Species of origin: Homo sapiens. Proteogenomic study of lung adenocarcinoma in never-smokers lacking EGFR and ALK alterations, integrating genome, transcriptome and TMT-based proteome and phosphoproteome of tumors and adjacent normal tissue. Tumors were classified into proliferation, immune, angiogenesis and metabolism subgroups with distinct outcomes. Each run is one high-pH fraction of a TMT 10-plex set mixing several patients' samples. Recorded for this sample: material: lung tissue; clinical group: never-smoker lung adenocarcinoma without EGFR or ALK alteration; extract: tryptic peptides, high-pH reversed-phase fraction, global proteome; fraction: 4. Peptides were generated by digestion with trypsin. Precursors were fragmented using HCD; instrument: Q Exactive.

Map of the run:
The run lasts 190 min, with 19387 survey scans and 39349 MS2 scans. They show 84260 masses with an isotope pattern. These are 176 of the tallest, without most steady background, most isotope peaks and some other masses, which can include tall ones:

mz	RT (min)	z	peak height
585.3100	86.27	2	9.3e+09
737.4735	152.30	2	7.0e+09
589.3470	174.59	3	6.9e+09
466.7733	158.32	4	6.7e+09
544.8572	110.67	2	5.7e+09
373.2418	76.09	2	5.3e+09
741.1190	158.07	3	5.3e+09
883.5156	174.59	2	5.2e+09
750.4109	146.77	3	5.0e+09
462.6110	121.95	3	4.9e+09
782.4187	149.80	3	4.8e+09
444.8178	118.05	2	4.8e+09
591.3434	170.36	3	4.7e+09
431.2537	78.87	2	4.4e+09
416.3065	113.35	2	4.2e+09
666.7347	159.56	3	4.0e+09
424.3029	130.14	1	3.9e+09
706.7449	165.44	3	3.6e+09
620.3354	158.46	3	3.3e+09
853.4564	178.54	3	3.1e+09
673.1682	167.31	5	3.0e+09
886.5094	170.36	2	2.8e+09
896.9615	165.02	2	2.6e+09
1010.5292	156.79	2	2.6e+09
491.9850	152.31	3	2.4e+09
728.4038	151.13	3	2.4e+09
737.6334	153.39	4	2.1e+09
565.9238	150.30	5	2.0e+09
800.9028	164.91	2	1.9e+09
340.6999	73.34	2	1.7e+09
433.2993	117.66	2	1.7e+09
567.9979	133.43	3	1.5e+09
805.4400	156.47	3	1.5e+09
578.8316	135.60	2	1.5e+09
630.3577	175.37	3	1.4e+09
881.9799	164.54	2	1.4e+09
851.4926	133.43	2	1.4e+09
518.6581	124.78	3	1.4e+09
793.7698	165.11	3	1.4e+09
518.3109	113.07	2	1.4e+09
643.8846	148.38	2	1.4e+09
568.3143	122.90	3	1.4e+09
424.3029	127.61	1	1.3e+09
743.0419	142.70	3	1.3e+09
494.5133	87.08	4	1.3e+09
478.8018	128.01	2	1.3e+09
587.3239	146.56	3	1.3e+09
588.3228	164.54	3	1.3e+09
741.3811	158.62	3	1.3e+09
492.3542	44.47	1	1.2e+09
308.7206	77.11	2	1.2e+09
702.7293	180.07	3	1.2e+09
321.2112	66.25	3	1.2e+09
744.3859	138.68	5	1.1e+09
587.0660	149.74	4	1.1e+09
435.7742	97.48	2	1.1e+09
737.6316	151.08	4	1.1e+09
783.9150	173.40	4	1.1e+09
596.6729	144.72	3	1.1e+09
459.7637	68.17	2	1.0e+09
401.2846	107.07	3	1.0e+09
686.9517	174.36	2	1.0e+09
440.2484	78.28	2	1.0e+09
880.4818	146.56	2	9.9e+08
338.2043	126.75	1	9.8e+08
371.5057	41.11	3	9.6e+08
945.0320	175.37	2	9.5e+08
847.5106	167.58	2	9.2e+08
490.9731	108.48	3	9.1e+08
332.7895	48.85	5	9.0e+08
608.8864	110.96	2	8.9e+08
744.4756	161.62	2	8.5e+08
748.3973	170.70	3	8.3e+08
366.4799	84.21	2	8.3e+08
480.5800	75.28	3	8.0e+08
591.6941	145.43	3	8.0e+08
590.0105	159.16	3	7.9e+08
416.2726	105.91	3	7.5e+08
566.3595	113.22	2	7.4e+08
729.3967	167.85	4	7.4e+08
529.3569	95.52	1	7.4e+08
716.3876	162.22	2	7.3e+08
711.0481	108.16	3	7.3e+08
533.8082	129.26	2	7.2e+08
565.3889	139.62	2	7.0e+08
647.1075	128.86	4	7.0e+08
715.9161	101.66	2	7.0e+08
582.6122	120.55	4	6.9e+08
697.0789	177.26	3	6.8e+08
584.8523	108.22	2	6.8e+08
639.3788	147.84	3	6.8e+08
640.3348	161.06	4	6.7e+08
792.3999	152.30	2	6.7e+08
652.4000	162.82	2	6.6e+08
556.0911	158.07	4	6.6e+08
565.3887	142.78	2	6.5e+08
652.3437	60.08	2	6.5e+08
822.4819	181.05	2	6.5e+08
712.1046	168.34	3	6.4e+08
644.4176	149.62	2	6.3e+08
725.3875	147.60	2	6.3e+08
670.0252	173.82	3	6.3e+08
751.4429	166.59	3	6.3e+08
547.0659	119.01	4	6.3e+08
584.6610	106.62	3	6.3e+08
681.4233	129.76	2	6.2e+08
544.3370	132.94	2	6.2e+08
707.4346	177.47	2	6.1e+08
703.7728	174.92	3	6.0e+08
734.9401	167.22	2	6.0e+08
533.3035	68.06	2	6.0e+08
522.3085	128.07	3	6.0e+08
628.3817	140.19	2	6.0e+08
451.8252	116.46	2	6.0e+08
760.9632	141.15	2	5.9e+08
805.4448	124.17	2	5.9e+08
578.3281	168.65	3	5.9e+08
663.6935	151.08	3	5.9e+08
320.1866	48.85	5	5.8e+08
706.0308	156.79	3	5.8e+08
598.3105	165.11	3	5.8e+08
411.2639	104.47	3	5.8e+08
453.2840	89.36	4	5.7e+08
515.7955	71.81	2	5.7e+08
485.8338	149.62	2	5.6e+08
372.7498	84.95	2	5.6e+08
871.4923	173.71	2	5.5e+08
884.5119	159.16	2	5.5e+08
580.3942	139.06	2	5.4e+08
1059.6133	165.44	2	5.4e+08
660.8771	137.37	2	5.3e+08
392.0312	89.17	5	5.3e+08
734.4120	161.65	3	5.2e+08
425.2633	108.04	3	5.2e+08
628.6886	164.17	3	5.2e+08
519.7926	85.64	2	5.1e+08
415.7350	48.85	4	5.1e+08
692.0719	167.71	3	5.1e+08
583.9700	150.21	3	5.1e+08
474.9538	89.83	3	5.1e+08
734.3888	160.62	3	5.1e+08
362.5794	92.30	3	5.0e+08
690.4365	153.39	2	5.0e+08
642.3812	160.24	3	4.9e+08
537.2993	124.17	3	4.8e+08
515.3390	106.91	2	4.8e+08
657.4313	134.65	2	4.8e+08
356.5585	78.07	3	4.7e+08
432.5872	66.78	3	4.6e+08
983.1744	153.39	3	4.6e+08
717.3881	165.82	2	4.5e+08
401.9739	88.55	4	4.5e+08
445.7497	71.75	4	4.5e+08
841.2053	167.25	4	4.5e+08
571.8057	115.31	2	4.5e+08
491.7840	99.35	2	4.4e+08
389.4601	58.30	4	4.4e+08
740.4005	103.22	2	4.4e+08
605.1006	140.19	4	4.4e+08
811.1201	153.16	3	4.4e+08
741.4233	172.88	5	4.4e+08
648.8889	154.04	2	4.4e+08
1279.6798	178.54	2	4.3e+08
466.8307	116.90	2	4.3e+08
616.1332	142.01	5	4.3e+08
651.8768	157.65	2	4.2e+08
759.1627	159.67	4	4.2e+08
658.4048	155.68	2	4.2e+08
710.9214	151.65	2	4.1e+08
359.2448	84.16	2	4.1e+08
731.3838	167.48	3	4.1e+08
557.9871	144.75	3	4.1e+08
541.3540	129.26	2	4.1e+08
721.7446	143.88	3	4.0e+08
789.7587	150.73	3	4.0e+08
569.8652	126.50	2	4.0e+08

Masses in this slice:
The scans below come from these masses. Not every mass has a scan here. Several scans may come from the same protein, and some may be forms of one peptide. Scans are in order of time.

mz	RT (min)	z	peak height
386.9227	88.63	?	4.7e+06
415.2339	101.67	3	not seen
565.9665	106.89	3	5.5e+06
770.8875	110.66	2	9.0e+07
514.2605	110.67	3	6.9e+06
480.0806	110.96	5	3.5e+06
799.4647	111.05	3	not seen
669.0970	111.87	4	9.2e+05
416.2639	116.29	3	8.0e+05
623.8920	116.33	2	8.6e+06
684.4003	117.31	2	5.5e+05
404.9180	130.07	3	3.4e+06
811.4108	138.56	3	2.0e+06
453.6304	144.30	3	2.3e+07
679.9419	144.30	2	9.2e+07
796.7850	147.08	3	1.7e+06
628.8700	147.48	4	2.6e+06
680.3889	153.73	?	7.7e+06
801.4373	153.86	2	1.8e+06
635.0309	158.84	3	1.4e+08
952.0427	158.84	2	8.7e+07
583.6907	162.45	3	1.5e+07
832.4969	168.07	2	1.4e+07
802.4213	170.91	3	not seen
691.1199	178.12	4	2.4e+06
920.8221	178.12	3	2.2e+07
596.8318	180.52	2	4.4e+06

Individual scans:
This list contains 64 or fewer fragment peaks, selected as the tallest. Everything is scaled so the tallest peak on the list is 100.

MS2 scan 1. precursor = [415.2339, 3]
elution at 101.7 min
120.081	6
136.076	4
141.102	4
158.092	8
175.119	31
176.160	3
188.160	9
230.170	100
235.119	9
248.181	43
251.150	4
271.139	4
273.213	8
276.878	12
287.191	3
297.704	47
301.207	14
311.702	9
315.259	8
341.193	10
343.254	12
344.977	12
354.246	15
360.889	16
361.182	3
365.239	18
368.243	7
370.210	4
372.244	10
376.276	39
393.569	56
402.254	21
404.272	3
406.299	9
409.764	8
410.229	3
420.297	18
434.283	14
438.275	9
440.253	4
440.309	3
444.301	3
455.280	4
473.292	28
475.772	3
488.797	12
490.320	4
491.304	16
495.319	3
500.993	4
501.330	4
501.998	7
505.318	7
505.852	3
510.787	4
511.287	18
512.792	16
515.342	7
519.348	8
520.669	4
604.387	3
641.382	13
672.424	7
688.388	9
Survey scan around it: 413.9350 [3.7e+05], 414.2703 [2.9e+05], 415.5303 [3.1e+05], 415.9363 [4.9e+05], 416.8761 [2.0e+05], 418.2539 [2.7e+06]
Ranked matches: no reliable match

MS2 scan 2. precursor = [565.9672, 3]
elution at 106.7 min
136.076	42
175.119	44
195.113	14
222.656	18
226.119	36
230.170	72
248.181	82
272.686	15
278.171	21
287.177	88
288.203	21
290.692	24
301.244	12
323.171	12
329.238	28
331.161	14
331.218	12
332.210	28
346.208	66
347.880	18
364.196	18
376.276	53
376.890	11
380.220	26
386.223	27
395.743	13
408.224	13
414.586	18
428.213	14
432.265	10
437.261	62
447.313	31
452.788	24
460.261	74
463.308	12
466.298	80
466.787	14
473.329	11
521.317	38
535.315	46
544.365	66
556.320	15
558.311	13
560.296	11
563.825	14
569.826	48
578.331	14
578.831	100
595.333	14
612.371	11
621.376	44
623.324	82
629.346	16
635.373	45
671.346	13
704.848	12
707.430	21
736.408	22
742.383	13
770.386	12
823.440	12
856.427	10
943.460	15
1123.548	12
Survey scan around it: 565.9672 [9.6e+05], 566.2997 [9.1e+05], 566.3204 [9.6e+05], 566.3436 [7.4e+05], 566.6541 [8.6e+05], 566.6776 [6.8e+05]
Ranked matches:
1) [+229.1629]-TEYLSNADERLR (confident, 99%)
Protein: Cytoplasmic dynein 1 heavy chain 1 (DYNC1H1, Q14204)
Peak labels: 136.076 = immonium Y; 175.119 = y1+; 222.656 = y3++; 230.170 = cleaved tag; 278.171 = y4-H2O++; 287.177 = y4++; 288.203 = y2+; 331.218 = b1+; 432.265 = a2+; 460.261 = b2+; 556.320 = y4-NH3+; 560.296 = p-NH3+++; 595.333 = a3+; 623.324 = b3+; 671.346 = y5-NH3+; 704.848 = b10++; 736.408 = b4+; 742.383 = y6-NH3+; 823.440 = b5+; 856.427 = y7-NH3+; 943.460 = y8-NH3+; 1123.548 = b8+

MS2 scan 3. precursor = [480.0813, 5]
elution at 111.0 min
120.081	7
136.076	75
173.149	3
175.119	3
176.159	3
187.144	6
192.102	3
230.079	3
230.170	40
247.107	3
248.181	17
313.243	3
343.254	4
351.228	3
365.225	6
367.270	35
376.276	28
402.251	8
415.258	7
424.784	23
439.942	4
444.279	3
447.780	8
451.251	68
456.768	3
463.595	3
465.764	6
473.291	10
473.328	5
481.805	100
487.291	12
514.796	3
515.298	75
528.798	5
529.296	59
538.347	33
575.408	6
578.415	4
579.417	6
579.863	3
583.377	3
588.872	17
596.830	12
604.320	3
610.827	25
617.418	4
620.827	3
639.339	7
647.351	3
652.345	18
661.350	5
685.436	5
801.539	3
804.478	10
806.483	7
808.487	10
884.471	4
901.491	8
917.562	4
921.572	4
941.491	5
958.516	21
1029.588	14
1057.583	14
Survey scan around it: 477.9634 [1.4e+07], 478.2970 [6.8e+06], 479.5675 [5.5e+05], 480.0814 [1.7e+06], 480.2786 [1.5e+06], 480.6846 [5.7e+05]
Ranked matches:
1) [+229.1629]-LRTEGDGVYTLNDK[+229.1629]K[+229.1629] (confident, 99%)
Protein: Haptoglobin (HP, P00738) (or a close relative)
Peak labels: 136.076 = immonium Y; 230.079 = int(ND); 230.170 = cleaved tag; 343.254 = b1+; 365.225 = b4++; 367.270 = y2++; 376.276 = y1+; 424.784 = y3++; 451.251 = b6++; 473.291 = y4-NH3++; 481.805 = y4++; 529.296 = b8++; 538.347 = y5++; 579.863 = y6-H2O++; 583.377 = b3-NH3+; 588.872 = y6++; 610.827 = b9++; 652.345 = b10-H2O++; 661.350 = b10++; 884.471 = b6-NH3+; 901.491 = b6+; 941.491 = b7-NH3+; 958.516 = b7+; 1029.588 = a8+; 1057.583 = b8+

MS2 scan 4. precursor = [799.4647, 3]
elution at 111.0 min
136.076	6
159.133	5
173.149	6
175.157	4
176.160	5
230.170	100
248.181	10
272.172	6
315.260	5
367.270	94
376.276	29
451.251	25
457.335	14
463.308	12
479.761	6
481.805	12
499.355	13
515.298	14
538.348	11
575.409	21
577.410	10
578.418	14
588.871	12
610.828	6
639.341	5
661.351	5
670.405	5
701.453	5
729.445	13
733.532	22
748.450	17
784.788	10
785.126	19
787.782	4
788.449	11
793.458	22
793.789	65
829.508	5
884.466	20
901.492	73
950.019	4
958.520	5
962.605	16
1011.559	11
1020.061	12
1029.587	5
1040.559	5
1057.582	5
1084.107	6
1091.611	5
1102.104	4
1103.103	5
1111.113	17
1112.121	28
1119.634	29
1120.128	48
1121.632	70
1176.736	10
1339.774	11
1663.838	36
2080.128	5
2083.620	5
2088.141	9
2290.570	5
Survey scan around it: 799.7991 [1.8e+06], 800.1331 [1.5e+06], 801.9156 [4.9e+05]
Same neutral mass as scan 3, at another charge and at about the same time. Shared peaks include that scan's b8+, b9++, b10++, y1+, y2++, y4++, y5++ and y6++.
Ranked matches:
1) [+229.1629]-LRTEGDGVYTLNDK[+229.1629]K[+229.1629] (confident, 99%)
Protein: Haptoglobin (HP, P00738) (or a close relative)
Peak labels: 136.076 = immonium Y; 230.170 = cleaved tag; 315.260 = a1+; 367.270 = y2++; 376.276 = y1+; 451.251 = b6++; 479.761 = b7++; 481.805 = y4++; 499.355 = b2+; 538.348 = y5++; 588.871 = y6++; 610.828 = b9++; 661.351 = b10++; 670.405 = y7++; 701.453 = a4+; 729.445 = b4+; 733.532 = y2+; 748.450 = y9++; 793.458 = p-H2O+++; 793.789 = p-NH3+++; 884.466 = b6-NH3+; 901.492 = b6+; 958.520 = b7+; 962.605 = y4+; 1029.587 = a8+; 1040.559 = b8-NH3+; 1057.582 = b8+; 1176.736 = y6+; 1663.838 = b13+

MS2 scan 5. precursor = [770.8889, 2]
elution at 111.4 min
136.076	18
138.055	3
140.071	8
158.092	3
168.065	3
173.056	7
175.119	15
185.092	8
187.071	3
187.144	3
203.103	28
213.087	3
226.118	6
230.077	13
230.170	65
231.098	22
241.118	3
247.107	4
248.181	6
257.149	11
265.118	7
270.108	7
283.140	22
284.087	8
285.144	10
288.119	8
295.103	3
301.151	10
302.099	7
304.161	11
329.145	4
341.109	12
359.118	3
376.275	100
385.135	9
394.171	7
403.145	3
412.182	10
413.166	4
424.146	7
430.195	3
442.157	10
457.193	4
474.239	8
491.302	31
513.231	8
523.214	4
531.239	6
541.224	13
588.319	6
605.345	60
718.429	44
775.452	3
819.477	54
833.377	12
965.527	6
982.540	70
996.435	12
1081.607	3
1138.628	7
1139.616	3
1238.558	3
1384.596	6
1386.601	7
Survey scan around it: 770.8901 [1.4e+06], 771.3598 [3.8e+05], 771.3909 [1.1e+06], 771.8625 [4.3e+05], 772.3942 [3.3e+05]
Ranked matches:
1) TEGDGVYTLNDK[+229.1629] (confident, 99%)
Protein: Haptoglobin (HP, P00738) (or a close relative)
Peak labels: 136.076 = immonium Y; 173.056 = int(GD); 187.071 = int(EG); 203.103 = a2+; 213.087 = b2-H2O+; 230.077 = int(ND); 230.170 = cleaved tag; 231.098 = b2+; 247.107 = int(YT-H2O); 265.118 = int(YT); 270.108 = b3-H2O+; 284.087 = int(EGD-H2O); 288.119 = b3+; 302.099 = int(EGD); 329.145 = int(GDGV); 359.118 = int(EGDG); 376.275 = y1+; 385.135 = b4-H2O+; 403.145 = b4+; 442.157 = b5-H2O+; 491.302 = y2+; 541.224 = b6-H2O+; 588.319 = y3-NH3+; 605.345 = y3+; 718.429 = y4+; 819.477 = y5+; 982.540 = y6+; 1081.607 = y7+; 1138.628 = y8+

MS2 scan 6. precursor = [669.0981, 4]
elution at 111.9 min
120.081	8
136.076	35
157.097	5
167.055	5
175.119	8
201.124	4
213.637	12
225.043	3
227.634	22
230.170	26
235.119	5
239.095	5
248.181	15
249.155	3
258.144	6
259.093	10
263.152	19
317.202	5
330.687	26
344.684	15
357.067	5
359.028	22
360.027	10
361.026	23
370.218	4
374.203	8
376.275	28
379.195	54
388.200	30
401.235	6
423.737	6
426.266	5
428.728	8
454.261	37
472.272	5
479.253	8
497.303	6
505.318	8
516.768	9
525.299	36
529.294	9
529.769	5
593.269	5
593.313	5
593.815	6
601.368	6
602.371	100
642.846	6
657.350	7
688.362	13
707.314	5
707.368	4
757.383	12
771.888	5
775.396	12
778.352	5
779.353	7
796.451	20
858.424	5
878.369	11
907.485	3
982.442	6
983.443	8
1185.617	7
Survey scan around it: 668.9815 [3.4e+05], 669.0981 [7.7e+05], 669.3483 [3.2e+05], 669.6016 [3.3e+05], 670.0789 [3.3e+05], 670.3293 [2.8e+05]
Ranked matches:
1) [+229.1629]-SHAYSVTGVEEVNFQGHPEK[+229.1629] (confident, 99%)
Protein: Calpain-8 (CAPN8, A6NHC0)
Peak labels: 120.081 = immonium F; 136.076 = immonium Y; 157.097 = int(GV); 201.124 = int(VT); 227.634 = b2++; 230.170 = cleaved tag; 235.119 = int(HP); 258.144 = int(VTG); 259.093 = int(EE); 263.152 = b3++; 317.202 = b1+; 344.684 = b4++; 370.218 = y4++; 376.275 = y1+; 379.195 = b5-H2O++; 388.200 = b5++; 426.266 = a2+; 428.728 = b6-H2O++; 454.261 = b2+; 479.253 = b7-H2O++; 497.303 = a3+; 505.318 = y2+; 516.768 = b8++; 525.299 = b3+; 593.313 = y8++; 593.815 = y8++ iso1; 602.371 = y3+; 642.846 = y9++; 688.362 = b4+; 707.368 = y10++; 757.383 = b5-H2O+; 771.888 = y11++; 775.396 = b5+; 796.451 = y5+; 907.485 = y6-NH3+; 1185.617 = y8+
Likely co-fragmented peptide: [+229.1629]-GNAGQSNYGFANSAMER, charge 3, m/z 668.31; its peaks: 175.119 = y1+; 401.235 = b2+; 472.272 = b3+; 529.294 = b4+; 593.269 = y5+; 657.350 = b5+; 707.314 = y6+; 778.352 = y7+; 858.424 = b7+; 982.442 = y9+

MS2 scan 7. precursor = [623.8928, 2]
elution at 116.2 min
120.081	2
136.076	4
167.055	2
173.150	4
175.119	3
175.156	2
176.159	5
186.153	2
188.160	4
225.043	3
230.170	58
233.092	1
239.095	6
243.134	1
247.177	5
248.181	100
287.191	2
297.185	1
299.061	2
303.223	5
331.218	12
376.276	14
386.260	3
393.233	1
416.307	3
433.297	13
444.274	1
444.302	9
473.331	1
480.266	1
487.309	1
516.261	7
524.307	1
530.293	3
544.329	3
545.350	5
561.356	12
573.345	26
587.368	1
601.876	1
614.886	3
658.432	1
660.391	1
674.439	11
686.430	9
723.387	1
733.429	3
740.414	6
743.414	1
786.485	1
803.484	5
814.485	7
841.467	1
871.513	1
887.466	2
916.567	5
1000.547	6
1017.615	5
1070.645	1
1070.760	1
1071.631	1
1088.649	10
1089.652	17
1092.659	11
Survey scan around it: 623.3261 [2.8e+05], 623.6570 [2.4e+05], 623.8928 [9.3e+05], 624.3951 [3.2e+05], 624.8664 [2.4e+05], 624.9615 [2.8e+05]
Ranked matches:
1) [+229.1629]-TLEIQGK[+229.1629] (confident, 99%)
Protein: Ras-related protein Rab-43 (RAB43, Q86YS6)
Peak labels: 230.170 = cleaved tag; 303.223 = a1+; 331.218 = b1+; 376.276 = y1+; 416.307 = a2+; 433.297 = y2+; 444.302 = b2+; 544.329 = y3-NH3+; 545.350 = a3+; 561.356 = y3+; 573.345 = b3+; 614.886 = p-H2O++; 658.432 = a4+; 674.439 = y4+; 686.430 = b4+; 803.484 = y5+; 814.485 = b5+; 871.513 = b6+; 916.567 = y6+

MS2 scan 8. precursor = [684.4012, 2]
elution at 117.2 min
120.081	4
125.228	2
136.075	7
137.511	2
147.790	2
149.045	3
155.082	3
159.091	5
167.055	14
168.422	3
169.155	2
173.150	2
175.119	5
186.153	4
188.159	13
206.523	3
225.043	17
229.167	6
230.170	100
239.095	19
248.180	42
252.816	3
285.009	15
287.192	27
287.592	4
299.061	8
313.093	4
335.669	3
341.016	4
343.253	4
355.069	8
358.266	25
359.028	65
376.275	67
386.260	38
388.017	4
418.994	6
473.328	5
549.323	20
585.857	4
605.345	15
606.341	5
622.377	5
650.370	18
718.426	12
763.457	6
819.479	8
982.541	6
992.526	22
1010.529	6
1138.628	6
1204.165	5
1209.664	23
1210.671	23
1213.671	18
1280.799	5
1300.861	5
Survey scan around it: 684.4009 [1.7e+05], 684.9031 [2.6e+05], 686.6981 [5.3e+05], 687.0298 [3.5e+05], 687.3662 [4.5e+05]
Compared with scan 5, the neutral mass is about 172.98 Da lighter. Recurring here: that scan's y1+, y3+, y4+, y5+ and y6+.
Ranked matches:
1) [+229.1629]-GVYTLNDK[+229.1629] (confident, 99%)
Protein: Haptoglobin (HP, P00738) (or a close relative)
Peak labels: 136.075 = immonium Y; 230.170 = cleaved tag; 287.192 = b1+; 358.266 = a2+; 376.275 = y1+; 386.260 = b2+; 549.323 = b3+; 605.345 = y3+; 622.377 = a4+; 650.370 = b4+; 718.426 = y4+; 763.457 = b5+; 819.479 = y5+; 982.541 = y6+; 992.526 = b7+

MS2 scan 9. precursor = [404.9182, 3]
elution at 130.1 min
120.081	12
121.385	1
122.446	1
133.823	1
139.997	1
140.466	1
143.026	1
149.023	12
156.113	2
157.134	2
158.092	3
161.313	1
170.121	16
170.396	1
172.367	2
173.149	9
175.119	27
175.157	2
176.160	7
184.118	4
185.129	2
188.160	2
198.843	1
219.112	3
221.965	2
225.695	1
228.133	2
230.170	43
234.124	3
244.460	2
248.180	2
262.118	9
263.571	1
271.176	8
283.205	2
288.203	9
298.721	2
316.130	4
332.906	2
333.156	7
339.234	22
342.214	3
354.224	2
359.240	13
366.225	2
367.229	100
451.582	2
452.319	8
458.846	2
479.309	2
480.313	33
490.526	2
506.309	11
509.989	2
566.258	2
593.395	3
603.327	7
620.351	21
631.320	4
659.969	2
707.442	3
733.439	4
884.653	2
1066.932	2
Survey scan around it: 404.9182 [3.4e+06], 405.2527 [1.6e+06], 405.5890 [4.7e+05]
Ranked matches:
1) [+229.1629]-HILNFALR (confident, 99%)
Protein: Alanine--tRNA ligase, cytoplasmic (AARS1, P49588)
Peak labels: 120.081 = immonium F; 157.134 = int(AL-CO); 158.092 = y1-NH3+; 175.119 = y1+; 184.118 = b1++; 185.129 = int(AL); 219.112 = int(FA); 228.133 = int(LN); 230.170 = cleaved tag; 234.124 = int(NF-CO); 262.118 = int(NF); 271.176 = y2-NH3+; 288.203 = y2+; 333.156 = int(NFA); 339.234 = a1+; 342.214 = y3-NH3+; 354.224 = b4++; 359.240 = y3+; 367.229 = b1+; 452.319 = a2+; 480.313 = b2+; 506.309 = y4+; 593.395 = b3+; 603.327 = y5-NH3+; 620.351 = y5+; 707.442 = b4+; 733.439 = y6+

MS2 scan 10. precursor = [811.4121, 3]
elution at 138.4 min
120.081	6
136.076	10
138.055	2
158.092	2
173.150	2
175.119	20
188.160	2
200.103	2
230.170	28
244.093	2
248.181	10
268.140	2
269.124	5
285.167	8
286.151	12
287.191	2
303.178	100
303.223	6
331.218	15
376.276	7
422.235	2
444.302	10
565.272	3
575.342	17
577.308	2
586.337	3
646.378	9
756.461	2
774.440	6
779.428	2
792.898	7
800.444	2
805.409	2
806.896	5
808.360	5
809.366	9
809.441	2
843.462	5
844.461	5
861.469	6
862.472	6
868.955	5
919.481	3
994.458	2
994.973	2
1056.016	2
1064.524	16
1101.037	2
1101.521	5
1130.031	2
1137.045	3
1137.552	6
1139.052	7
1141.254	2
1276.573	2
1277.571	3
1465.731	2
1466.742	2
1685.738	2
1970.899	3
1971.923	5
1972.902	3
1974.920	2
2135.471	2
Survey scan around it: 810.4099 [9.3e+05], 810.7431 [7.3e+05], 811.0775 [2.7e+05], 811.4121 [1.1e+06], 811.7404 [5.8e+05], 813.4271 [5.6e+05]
Ranked matches:
1) [+229.1629]-TLMAQSIYGGRVDNEFDQR with an M+3 precursor (confident, 98%)
Protein: Cytoplasmic dynein 1 heavy chain 1 (DYNC1H1, Q14204)
Peak labels: 120.081 = immonium F; 136.076 = immonium Y; 158.092 = y1-NH3+; 175.119 = y1+; 200.103 = int(AQ); 230.170 = cleaved tag; 244.093 = int(NE); 285.167 = y2-H2O+; 286.151 = y2-NH3+; 303.178 = y2+; 303.223 = a1+; 331.218 = b1+; 444.302 = b2+; 565.272 = y4+; 575.342 = b3+; 646.378 = b4+; 774.440 = b5+; 808.360 = y6+; 809.366 = y6+ iso1; 843.462 = b6-H2O+; 844.461 = b6-H2O+ iso1; 861.469 = b6+; 862.472 = b6+ iso1

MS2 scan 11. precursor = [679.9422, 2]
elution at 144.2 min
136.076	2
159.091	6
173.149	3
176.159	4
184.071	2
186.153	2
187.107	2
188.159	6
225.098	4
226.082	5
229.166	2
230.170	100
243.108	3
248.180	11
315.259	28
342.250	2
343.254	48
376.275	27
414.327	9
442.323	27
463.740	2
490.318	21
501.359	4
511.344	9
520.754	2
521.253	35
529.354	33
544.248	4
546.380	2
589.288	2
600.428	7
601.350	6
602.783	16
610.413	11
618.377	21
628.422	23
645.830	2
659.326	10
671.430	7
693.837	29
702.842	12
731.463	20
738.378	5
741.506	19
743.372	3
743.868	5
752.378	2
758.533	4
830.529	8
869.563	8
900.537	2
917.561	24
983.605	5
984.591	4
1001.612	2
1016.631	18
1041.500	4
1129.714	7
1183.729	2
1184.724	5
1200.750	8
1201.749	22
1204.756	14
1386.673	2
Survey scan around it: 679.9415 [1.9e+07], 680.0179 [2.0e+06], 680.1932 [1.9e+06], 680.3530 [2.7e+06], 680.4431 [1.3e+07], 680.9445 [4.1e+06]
Ranked matches:
1) [+229.1629]-LVSVLQNK[+229.1629] (confident, 99%)
Protein: Alanine--tRNA ligase, cytoplasmic (AARS1, P49588)
Peak labels: 187.107 = int(VS); 230.170 = cleaved tag; 243.108 = int(QN); 315.259 = a1+; 343.254 = b1+; 376.275 = y1+; 414.327 = a2+; 442.323 = b2+; 490.318 = y2+; 501.359 = a3+; 511.344 = b3-H2O+; 529.354 = b3+; 600.428 = a4+; 601.350 = y3-NH3+; 610.413 = b4-H2O+; 618.377 = y3+; 628.422 = b4+; 671.430 = p-NH3++; 731.463 = y4+; 741.506 = b5+; 830.529 = y5+; 869.563 = b6+; 900.537 = y6-NH3+; 917.561 = y6+; 983.605 = b7+; 1016.631 = y7+

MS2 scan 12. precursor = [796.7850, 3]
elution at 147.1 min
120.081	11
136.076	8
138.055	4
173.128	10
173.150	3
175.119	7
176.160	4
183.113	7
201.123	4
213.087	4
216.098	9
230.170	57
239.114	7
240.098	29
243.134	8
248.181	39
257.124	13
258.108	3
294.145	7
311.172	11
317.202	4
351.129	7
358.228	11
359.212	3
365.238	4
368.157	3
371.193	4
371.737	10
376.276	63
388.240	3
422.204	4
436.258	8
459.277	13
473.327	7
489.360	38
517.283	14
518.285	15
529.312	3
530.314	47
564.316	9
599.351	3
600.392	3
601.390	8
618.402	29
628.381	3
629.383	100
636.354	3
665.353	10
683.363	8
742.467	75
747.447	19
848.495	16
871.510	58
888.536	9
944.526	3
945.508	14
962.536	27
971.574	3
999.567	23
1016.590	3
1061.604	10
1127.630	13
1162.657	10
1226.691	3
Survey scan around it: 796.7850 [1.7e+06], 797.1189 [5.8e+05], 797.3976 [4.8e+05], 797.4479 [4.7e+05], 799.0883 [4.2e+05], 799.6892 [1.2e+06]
Ranked matches:
1) [+229.1629]-QTAVLQ[+0.9840]QQVTVNTEELK[+229.1629] (confident, 99%)
Protein: Keratin, type I cytoskeletal 20 (KRT20, P35900) (or a close relative)
Peak labels: 173.128 = int(VT-CO); 183.113 = int(VT-H2O); 201.123 = int(VT); 216.098 = int(NT); 230.170 = cleaved tag; 243.134 = int(LQ[+0.9840]); 257.124 = int(QQ); 258.108 = int(Q[+0.9840]Q); 358.228 = b1+; 371.193 = int(LQ[+0.9840]Q); 376.276 = y1+; 459.277 = b2+; 489.360 = y2+; 530.314 = b3+; 600.392 = y3-H2O+; 601.390 = a4+; 618.402 = y3+; 629.383 = b4+; 742.467 = b5+; 747.447 = y4+; 848.495 = y5+; 871.510 = b6+; 944.526 = y6-H2O+; 945.508 = y6-NH3+; 962.536 = y6+; 971.574 = a7+; 999.567 = b7+; 1061.604 = y7+; 1127.630 = b8+; 1162.657 = y8+; 1226.691 = b9+

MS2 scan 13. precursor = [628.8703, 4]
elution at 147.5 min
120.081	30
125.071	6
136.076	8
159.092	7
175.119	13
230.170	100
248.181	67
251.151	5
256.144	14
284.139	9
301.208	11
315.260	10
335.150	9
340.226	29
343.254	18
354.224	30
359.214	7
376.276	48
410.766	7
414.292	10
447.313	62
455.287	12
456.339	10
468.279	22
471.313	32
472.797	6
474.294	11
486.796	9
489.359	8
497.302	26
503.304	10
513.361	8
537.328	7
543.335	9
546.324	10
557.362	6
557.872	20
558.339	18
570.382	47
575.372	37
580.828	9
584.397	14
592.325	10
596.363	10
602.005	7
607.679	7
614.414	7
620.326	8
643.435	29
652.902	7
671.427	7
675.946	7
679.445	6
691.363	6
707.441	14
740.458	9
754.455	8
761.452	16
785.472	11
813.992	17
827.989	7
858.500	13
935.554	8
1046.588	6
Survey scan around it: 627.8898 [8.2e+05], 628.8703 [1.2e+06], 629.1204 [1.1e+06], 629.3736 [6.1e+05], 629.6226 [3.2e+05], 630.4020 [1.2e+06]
Ranked matches:
1) [+229.1629]-ILGGHLDAK[+229.1629]GSFPWQAK[+229.1629] (confident, 99%)
Protein: Haptoglobin (HP, P00738) (or a close relative)
Peak labels: 120.081 = immonium F; 159.092 = immonium W; 230.170 = cleaved tag; 251.151 = int(HL); 256.144 = int(PW-CO); 284.139 = int(PW); 315.260 = a1+; 343.254 = b1+; 354.224 = b5++; 376.276 = y1+; 410.766 = b6++; 447.313 = y2+; 455.287 = b9+++; 456.339 = b2+; 468.279 = b7++; 474.294 = b10+++; 503.304 = b11+++; 513.361 = b3+; 557.362 = y3-H2O+; 570.382 = b4+; 575.372 = y3+; 679.445 = a5+; 707.441 = b5+; 754.455 = b11++; 761.452 = y4+; 827.989 = b12++; 858.500 = y5+; 935.554 = b7+

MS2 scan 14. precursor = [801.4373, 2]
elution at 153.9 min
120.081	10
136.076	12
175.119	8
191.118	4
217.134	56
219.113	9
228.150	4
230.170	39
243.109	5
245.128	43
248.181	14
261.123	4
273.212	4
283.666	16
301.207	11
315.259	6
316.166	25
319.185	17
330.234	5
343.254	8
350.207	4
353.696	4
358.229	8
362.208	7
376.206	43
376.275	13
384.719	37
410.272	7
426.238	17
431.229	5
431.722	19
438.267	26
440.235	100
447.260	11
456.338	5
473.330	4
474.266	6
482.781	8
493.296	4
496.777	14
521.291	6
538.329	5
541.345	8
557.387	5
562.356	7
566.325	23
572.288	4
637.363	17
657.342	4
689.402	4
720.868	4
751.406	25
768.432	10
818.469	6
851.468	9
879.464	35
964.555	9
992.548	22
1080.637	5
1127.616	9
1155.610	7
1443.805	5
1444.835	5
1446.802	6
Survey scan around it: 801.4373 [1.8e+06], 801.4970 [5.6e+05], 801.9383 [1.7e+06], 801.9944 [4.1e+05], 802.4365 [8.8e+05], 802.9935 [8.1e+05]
Ranked matches:
1) [+229.1629]-AHQANQLYPFAI (confident, 99%)
Protein: Cytoplasmic dynein 1 heavy chain 1 (DYNC1H1, Q14204)
Peak labels: 120.081 = immonium F; 136.076 = immonium Y; 191.118 = int(FA-CO); 217.134 = int(PF-CO); 219.113 = int(FA); 230.170 = cleaved tag; 243.109 = int(NQ); 245.128 = int(PF); 261.123 = int(YP); 273.212 = a1+; 301.207 = b1+; 316.166 = int(PFA); 350.207 = y3+; 410.272 = a2+; 431.229 = b6-H2O++; 431.722 = b6-NH3++; 438.267 = b2+; 440.235 = b6++; 447.260 = y4+; 496.777 = b7++; 538.329 = a3+; 566.325 = b3+; 637.363 = b4+; 751.406 = b5+; 851.468 = y7+; 879.464 = b6+; 964.555 = a7+; 992.548 = b7+; 1127.616 = a8+; 1155.610 = b8+

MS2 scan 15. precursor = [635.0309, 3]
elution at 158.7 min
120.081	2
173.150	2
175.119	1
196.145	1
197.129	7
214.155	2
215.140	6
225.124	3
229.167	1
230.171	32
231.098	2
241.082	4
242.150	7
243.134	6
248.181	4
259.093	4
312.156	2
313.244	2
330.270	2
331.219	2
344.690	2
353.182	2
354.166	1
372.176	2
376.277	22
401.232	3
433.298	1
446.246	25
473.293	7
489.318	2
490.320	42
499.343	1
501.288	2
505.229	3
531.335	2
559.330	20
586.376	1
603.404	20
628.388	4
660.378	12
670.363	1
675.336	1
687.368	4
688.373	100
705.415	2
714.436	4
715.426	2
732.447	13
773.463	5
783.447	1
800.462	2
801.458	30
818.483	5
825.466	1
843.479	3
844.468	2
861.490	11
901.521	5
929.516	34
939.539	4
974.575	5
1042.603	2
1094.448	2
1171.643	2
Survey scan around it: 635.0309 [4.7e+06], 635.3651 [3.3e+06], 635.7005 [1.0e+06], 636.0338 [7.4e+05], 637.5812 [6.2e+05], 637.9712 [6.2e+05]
Ranked matches:
1) [+229.1629]-TDLEIQIEELNK[+229.1629] (confident, 99%)
Protein: Keratin, type I cytoskeletal 20 (KRT20, P35900) (or a close relative)
Peak labels: 214.155 = int(IQ-CO); 215.140 = int(LE-CO); 225.124 = int(LE-H2O); 230.171 = cleaved tag; 231.098 = int(EE-CO); 241.082 = int(EE-H2O); 242.150 = int(IQ); 243.134 = int(LE); 259.093 = int(EE); 331.219 = b1+; 354.166 = int(IEE-H2O); 372.176 = int(IEE); 376.277 = y1+; 446.246 = b2+; 473.293 = y2-NH3+; 490.320 = y2+; 531.335 = a3+; 559.330 = b3+; 586.376 = y3-NH3+; 603.404 = y3+; 660.378 = a4+; 670.363 = b4-H2O+; 688.373 = b4+; 714.436 = y4-H2O+; 715.426 = y4-NH3+; 732.447 = y4+; 773.463 = a5+; 783.447 = b5-H2O+; 801.458 = b5+; 843.479 = y5-H2O+; 844.468 = y5-NH3+; 861.490 = y5+; 901.521 = a6+; 929.516 = b6+; 974.575 = y6+; 1042.603 = b7+; 1171.643 = b8+

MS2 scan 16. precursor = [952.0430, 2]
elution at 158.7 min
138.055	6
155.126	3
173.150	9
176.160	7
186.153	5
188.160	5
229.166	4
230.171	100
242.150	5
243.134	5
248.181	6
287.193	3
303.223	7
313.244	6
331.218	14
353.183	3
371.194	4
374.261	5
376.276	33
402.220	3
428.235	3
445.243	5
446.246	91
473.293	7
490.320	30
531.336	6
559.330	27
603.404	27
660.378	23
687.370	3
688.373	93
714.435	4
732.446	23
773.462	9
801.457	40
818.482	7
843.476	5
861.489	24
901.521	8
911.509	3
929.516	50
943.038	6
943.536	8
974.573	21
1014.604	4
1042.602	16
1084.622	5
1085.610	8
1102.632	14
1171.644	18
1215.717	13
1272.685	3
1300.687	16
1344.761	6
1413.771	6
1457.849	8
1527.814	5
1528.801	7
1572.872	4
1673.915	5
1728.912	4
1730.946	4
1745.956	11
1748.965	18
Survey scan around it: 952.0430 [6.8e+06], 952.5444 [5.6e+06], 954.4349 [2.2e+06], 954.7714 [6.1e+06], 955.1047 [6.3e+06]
The same neutral mass as scan 15, in a different charge state and at about the same time. Shared peaks include scan 15's b7+, b8+, y1+, y2+, y3+, y4+, y5+ and y6+.
Ranked matches:
1) [+229.1629]-TDLEIQIEELNK[+229.1629] (confident, 99%)
Protein: Keratin, type I cytoskeletal 20 (KRT20, P35900) (or a close relative)
Peak labels: 230.171 = cleaved tag; 242.150 = int(IQ); 243.134 = int(LE); 303.223 = a1+; 331.218 = b1+; 353.183 = int(EIQ-H2O); 371.194 = int(EIQ); 376.276 = y1+; 428.235 = b2-H2O+; 446.246 = b2+; 473.293 = y2-NH3+; 490.320 = y2+; 531.336 = a3+; 559.330 = b3+; 603.404 = y3+; 660.378 = a4+; 688.373 = b4+; 714.435 = y4-H2O+; 732.446 = y4+; 773.462 = a5+; 801.457 = b5+; 843.476 = y5-H2O+; 861.489 = y5+; 901.521 = a6+; 911.509 = b6-H2O+; 929.516 = b6+; 943.038 = p-H2O++; 943.536 = p-NH3++; 974.573 = y6+; 1014.604 = a7+; 1042.602 = b7+; 1084.622 = y7-H2O+; 1085.610 = y7-NH3+; 1102.632 = y7+; 1171.644 = b8+; 1215.717 = y8+; 1272.685 = a9+; 1300.687 = b9+; 1344.761 = y9+; 1413.771 = b10+; 1457.849 = y10+; 1527.814 = b11+; 1572.872 = y11+

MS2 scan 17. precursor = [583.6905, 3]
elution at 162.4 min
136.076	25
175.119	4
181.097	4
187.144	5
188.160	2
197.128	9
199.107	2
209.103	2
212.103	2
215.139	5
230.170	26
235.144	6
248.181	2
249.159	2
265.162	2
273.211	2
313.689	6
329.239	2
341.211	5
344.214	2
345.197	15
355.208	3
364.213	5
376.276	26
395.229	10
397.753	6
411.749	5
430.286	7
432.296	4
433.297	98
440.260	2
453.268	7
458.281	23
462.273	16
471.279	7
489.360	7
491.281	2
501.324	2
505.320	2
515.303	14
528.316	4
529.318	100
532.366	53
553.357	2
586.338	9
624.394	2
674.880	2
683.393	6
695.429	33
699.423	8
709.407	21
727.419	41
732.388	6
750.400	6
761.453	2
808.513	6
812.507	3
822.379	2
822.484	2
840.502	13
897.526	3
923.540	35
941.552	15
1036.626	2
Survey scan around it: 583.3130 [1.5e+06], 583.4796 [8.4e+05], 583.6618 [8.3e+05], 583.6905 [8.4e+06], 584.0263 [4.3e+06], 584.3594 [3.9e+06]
Ranked matches:
1) [+229.1629]-DIAPTLTLYVGK[+229.1629] (confident, 99%)
Protein: Haptoglobin (HP, P00738) (or a close relative)
Peak labels: 136.076 = immonium Y; 181.097 = int(PT-H2O); 187.144 = int(TL-CO); 197.128 = int(TL-H2O); 199.107 = int(PT); 215.139 = int(TL); 230.170 = cleaved tag; 345.197 = b1+; 376.276 = y1+; 430.286 = a2+; 433.297 = y2+; 458.281 = b2+; 501.324 = a3+; 529.318 = b3+; 532.366 = y3+; 695.429 = y4+; 699.423 = a5+; 709.407 = b5-H2O+; 727.419 = b5+; 808.513 = y5+; 812.507 = a6+; 840.502 = b6+; 923.540 = b7-H2O+; 941.552 = b7+; 1036.626 = b8-H2O+

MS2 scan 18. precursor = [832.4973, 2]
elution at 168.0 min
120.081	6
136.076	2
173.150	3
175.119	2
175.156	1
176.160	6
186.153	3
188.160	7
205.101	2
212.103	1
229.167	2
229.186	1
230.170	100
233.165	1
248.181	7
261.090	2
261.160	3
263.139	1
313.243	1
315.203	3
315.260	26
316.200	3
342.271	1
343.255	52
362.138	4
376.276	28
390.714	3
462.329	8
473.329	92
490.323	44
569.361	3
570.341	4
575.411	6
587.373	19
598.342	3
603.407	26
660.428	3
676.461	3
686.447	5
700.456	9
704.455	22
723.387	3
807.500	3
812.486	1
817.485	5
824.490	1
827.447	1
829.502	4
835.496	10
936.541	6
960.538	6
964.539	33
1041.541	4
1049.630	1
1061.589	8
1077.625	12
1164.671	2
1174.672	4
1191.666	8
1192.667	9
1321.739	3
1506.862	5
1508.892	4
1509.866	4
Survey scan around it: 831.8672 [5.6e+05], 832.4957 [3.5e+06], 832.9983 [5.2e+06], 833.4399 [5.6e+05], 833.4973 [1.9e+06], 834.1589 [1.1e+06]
Ranked matches:
1) [+229.1629]-LFLTMEINPK[+229.1629] (confident, 99%)
Protein: Cytoplasmic dynein 1 heavy chain 1 (DYNC1H1, Q14204)
Peak labels: 120.081 = immonium F; 212.103 = int(NP); 230.170 = cleaved tag; 233.165 = int(FL-CO); 261.090 = int(ME); 261.160 = int(FL); 315.260 = a1+; 343.255 = b1+; 362.138 = int(TME); 376.276 = y1+; 462.329 = a2+; 473.329 = y2+; 490.323 = b2+; 569.361 = y3-H2O+; 570.341 = y3-NH3+; 575.411 = a3+; 587.373 = y3+; 603.407 = b3+; 676.461 = a4+; 686.447 = b4-H2O+; 700.456 = y4+; 704.455 = b4+; 807.500 = a5+; 817.485 = b5-H2O+; 829.502 = y5+; 835.496 = b5+; 936.541 = a6+; 960.538 = y6+; 964.539 = b6+; 1049.630 = a7+; 1061.589 = y7+; 1077.625 = b7+; 1174.672 = y8+; 1191.666 = b8+; 1192.667 = b8+ iso1; 1321.739 = y9+

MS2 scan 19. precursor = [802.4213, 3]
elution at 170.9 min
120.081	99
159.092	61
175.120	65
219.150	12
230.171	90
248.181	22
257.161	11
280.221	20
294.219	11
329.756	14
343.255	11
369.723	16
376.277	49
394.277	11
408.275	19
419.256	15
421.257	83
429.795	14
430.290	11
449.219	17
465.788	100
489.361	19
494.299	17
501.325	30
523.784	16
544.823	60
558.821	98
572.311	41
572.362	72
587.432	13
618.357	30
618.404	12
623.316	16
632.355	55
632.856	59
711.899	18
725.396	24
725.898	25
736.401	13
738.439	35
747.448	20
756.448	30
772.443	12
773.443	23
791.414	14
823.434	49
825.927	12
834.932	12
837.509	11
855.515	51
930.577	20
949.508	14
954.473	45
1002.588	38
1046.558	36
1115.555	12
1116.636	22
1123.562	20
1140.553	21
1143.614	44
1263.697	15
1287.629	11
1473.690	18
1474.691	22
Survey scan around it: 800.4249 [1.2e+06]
Ranked matches:
1) [+229.1629]-K[+229.1629]VEDGEFWMSLSDFVR with an M+2 precursor (confident, 99%)
Protein: Calpain-8 (CAPN8, A6NHC0)
Peak labels: 120.081 = immonium F; 159.092 = immonium W; 175.120 = y1+; 230.171 = cleaved tag; 257.161 = y2-NH3+; 294.219 = b1++; 408.275 = b3++; 421.257 = y3+; 465.788 = b4++; 494.299 = b5++; 558.821 = b6++; 587.432 = b1+; 623.316 = y5+; 632.355 = b7++; 632.856 = b7++ iso1; 725.396 = b8++; 725.898 = b8++ iso1; 736.401 = y6+; 823.434 = y7+; 930.577 = b4+; 954.473 = y8+; 1116.636 = b6+; 1140.553 = y9+; 1263.697 = b7+; 1287.629 = y10+; 1473.690 = y12+; 1474.691 = y12+ iso1

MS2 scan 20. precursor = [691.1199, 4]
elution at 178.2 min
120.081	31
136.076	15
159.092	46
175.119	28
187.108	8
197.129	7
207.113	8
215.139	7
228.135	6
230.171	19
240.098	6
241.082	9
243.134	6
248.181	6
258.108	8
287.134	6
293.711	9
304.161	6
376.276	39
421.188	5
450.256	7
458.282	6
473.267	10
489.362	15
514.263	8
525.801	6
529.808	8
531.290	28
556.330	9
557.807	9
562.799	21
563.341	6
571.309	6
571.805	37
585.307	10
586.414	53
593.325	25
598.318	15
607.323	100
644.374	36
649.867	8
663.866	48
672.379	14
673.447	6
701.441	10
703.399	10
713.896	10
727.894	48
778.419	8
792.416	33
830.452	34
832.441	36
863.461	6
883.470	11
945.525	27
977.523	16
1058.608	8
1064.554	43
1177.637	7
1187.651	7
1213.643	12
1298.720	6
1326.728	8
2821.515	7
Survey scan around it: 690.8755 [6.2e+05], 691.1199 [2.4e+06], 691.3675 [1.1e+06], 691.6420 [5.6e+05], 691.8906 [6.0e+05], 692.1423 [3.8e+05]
Ranked matches:
1) [+229.1629]-LDRDPASGTALQEISFWLNLER with an M+1 precursor (confident, 99%)
Protein: Cytoplasmic dynein 1 heavy chain 1 (DYNC1H1, Q14204)
Peak labels: 120.081 = immonium F; 159.092 = immonium W; 175.119 = y1+; 215.139 = int(EI-CO); 228.135 = int(LN); 230.171 = cleaved tag; 240.098 = int(QE-H2O); 243.134 = int(EI); 258.108 = int(QE); 287.134 = y2-NH3+; 304.161 = y2+; 421.188 = int(SFW); 458.282 = b2+; 514.263 = y4-NH3+; 531.290 = y4+; 562.799 = b9-H2O++; 571.805 = b9++; 598.318 = b10-H2O++; 607.323 = b10++; 644.374 = y5+; 663.866 = b11++; 727.894 = b12++; 792.416 = b13++; 830.452 = y6+; 883.470 = b15-H2O++; 977.523 = y7+; 1064.554 = y8+; 1177.637 = y9+; 1213.643 = b10+; 1298.720 = a11+; 1326.728 = b11+

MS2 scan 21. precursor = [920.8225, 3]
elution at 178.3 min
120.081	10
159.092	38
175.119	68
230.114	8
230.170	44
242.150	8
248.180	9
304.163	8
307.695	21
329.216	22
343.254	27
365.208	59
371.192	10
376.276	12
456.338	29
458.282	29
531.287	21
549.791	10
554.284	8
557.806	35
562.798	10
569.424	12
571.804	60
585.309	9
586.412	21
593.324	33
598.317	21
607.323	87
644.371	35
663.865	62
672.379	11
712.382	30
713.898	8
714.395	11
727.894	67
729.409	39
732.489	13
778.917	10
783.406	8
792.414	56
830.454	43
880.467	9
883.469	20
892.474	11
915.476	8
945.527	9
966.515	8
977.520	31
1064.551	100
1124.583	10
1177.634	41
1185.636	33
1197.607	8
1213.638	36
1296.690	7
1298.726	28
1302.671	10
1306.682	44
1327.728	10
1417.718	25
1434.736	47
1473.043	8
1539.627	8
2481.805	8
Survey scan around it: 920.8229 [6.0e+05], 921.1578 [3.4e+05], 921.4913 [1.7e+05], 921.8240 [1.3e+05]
Ranked matches:
1) [+229.1629]-LDRDPASGTALQEISFWLNLER (confident, 99%)
Protein: Cytoplasmic dynein 1 heavy chain 1 (DYNC1H1, Q14204)
Peak labels: 120.081 = immonium F; 159.092 = immonium W; 175.119 = y1+; 230.114 = int(GTA); 230.170 = cleaved tag; 242.150 = int(LQ); 304.163 = y2+; 307.695 = b3++; 343.254 = b1+; 365.208 = b4++; 371.192 = int(LQE); 458.282 = b2+; 531.287 = y4+; 562.798 = b9-H2O++; 571.804 = b9++; 598.317 = b10-H2O++; 607.323 = b10++; 644.371 = y5+; 663.865 = b11++; 712.382 = b4-NH3+; 727.894 = b12++; 729.409 = b4+; 783.406 = b13-H2O++; 792.414 = b13++; 830.454 = y6+; 880.467 = b6-NH3+; 883.469 = b15-H2O++; 892.474 = b15++; 966.515 = b7-H2O+; 977.520 = y7+; 1064.551 = y8+; 1124.583 = b9-H2O+; 1177.634 = y9+; 1185.636 = a10+; 1213.638 = b10+; 1306.682 = y10+; 1417.718 = y11-NH3+; 1434.736 = y11+

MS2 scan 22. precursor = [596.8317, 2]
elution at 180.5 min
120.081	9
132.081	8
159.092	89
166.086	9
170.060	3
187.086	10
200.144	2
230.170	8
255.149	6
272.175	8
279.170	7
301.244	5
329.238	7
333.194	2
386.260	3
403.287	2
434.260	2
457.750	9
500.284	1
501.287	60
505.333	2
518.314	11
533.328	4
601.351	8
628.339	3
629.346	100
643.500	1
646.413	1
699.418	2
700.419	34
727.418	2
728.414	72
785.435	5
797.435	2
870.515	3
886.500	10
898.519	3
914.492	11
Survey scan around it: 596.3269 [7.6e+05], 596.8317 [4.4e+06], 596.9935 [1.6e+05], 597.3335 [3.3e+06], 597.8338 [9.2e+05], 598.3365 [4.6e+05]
Ranked matches:
1) [+229.1629]-VGDQVWLF (confident, 99%)
Protein: Alanine--tRNA ligase, cytoplasmic (AARS1, P49588)
Peak labels: 120.081 = immonium F; 159.092 = immonium W; 166.086 = y1+; 230.170 = cleaved tag; 279.170 = y2+; 301.244 = a1+; 329.238 = b1+; 386.260 = b2+; 501.287 = b3+; 601.351 = a4+; 629.346 = b4+; 700.419 = a5+; 728.414 = b5+; 886.500 = a6+; 914.492 = b6+

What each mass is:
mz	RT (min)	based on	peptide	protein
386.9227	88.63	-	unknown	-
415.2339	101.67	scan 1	unknown	-
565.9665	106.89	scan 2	[+229.1629]-TEYLSNADERLR	DYNC1H1
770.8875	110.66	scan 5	TEGDGVYTLNDK[+229.1629]	HP (or a close relative)
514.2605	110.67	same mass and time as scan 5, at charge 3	TEGDGVYTLNDK[+229.1629]	HP (or a close relative)
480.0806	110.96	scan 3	[+229.1629]-LRTEGDGVYTLNDK[+229.1629]K[+229.1629]	HP (or a close relative)
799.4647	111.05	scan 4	[+229.1629]-LRTEGDGVYTLNDK[+229.1629]K[+229.1629]	HP (or a close relative)
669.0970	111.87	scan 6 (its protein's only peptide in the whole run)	[+229.1629]-SHAYSVTGVEEVNFQGHPEK[+229.1629]	CAPN8 (rests on one peptide)
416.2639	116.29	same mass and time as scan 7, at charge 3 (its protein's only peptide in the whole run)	[+229.1629]-TLEIQGK[+229.1629]	RAB43 (rests on one peptide)
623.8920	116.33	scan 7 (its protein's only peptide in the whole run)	[+229.1629]-TLEIQGK[+229.1629]	RAB43 (rests on one peptide)
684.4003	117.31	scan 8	[+229.1629]-GVYTLNDK[+229.1629]	HP (or a close relative)
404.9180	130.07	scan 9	[+229.1629]-HILNFALR	AARS1
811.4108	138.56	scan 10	[+229.1629]-TLMAQSIYGGRVDNEFDQR with an M+3 precursor	DYNC1H1
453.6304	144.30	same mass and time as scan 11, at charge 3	[+229.1629]-LVSVLQNK[+229.1629]	AARS1
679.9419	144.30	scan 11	[+229.1629]-LVSVLQNK[+229.1629]	AARS1
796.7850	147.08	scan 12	[+229.1629]-QTAVLQ[+0.9840]QQVTVNTEELK[+229.1629]	KRT20 (or a close relative)
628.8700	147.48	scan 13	[+229.1629]-ILGGHLDAK[+229.1629]GSFPWQAK[+229.1629]	HP (or a close relative)
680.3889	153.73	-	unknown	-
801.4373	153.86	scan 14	[+229.1629]-AHQANQLYPFAI	DYNC1H1
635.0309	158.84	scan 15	[+229.1629]-TDLEIQIEELNK[+229.1629]	KRT20 (or a close relative)
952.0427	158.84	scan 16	[+229.1629]-TDLEIQIEELNK[+229.1629]	KRT20 (or a close relative)
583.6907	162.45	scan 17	[+229.1629]-DIAPTLTLYVGK[+229.1629]	HP (or a close relative)
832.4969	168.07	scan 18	[+229.1629]-LFLTMEINPK[+229.1629]	DYNC1H1
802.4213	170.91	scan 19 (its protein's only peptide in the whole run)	[+229.1629]-K[+229.1629]VEDGEFWMSLSDFVR with an M+2 precursor	CAPN8 (rests on one peptide)
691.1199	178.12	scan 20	[+229.1629]-LDRDPASGTALQEISFWLNLER with an M+1 precursor	DYNC1H1
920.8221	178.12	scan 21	[+229.1629]-LDRDPASGTALQEISFWLNLER	DYNC1H1
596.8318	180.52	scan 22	[+229.1629]-VGDQVWLF	AARS1

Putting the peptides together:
- Scans 2, 10, 14, 18, 20 and 21: 5 peptides of Cytoplasmic dynein 1 heavy chain 1 (DYNC1H1, Q14204). These scans cover residues 262-283, 768-779, 3550-3561, 4124-4133 and 4245-4263 of its 4646 residues.
- Scans 3, 4, 5, 8, 13 and 17: 5 peptides of Haptoglobin (HP, P00738). These scans cover residues 58-72, 162-178 and 216-227 of its 406 residues. Each could also come from a close relative.
- Scans 6 and 19: 2 peptides of Calpain-8 (CAPN8, A6NHC0). These scans cover residues 261-280 and 318-333 of its 703 residues.
- Scans 9, 11 and 22: 3 peptides of Alanine--tRNA ligase, cytoplasmic (AARS1, P49588). These scans cover residues 247-254, 585-592 and 609-616 of its 968 residues.
- Scans 12, 15 and 16: 2 peptides of Keratin, type I cytoskeletal 20 (KRT20, P35900). These scans cover residues 188-199 and 264-280 of its 424 residues.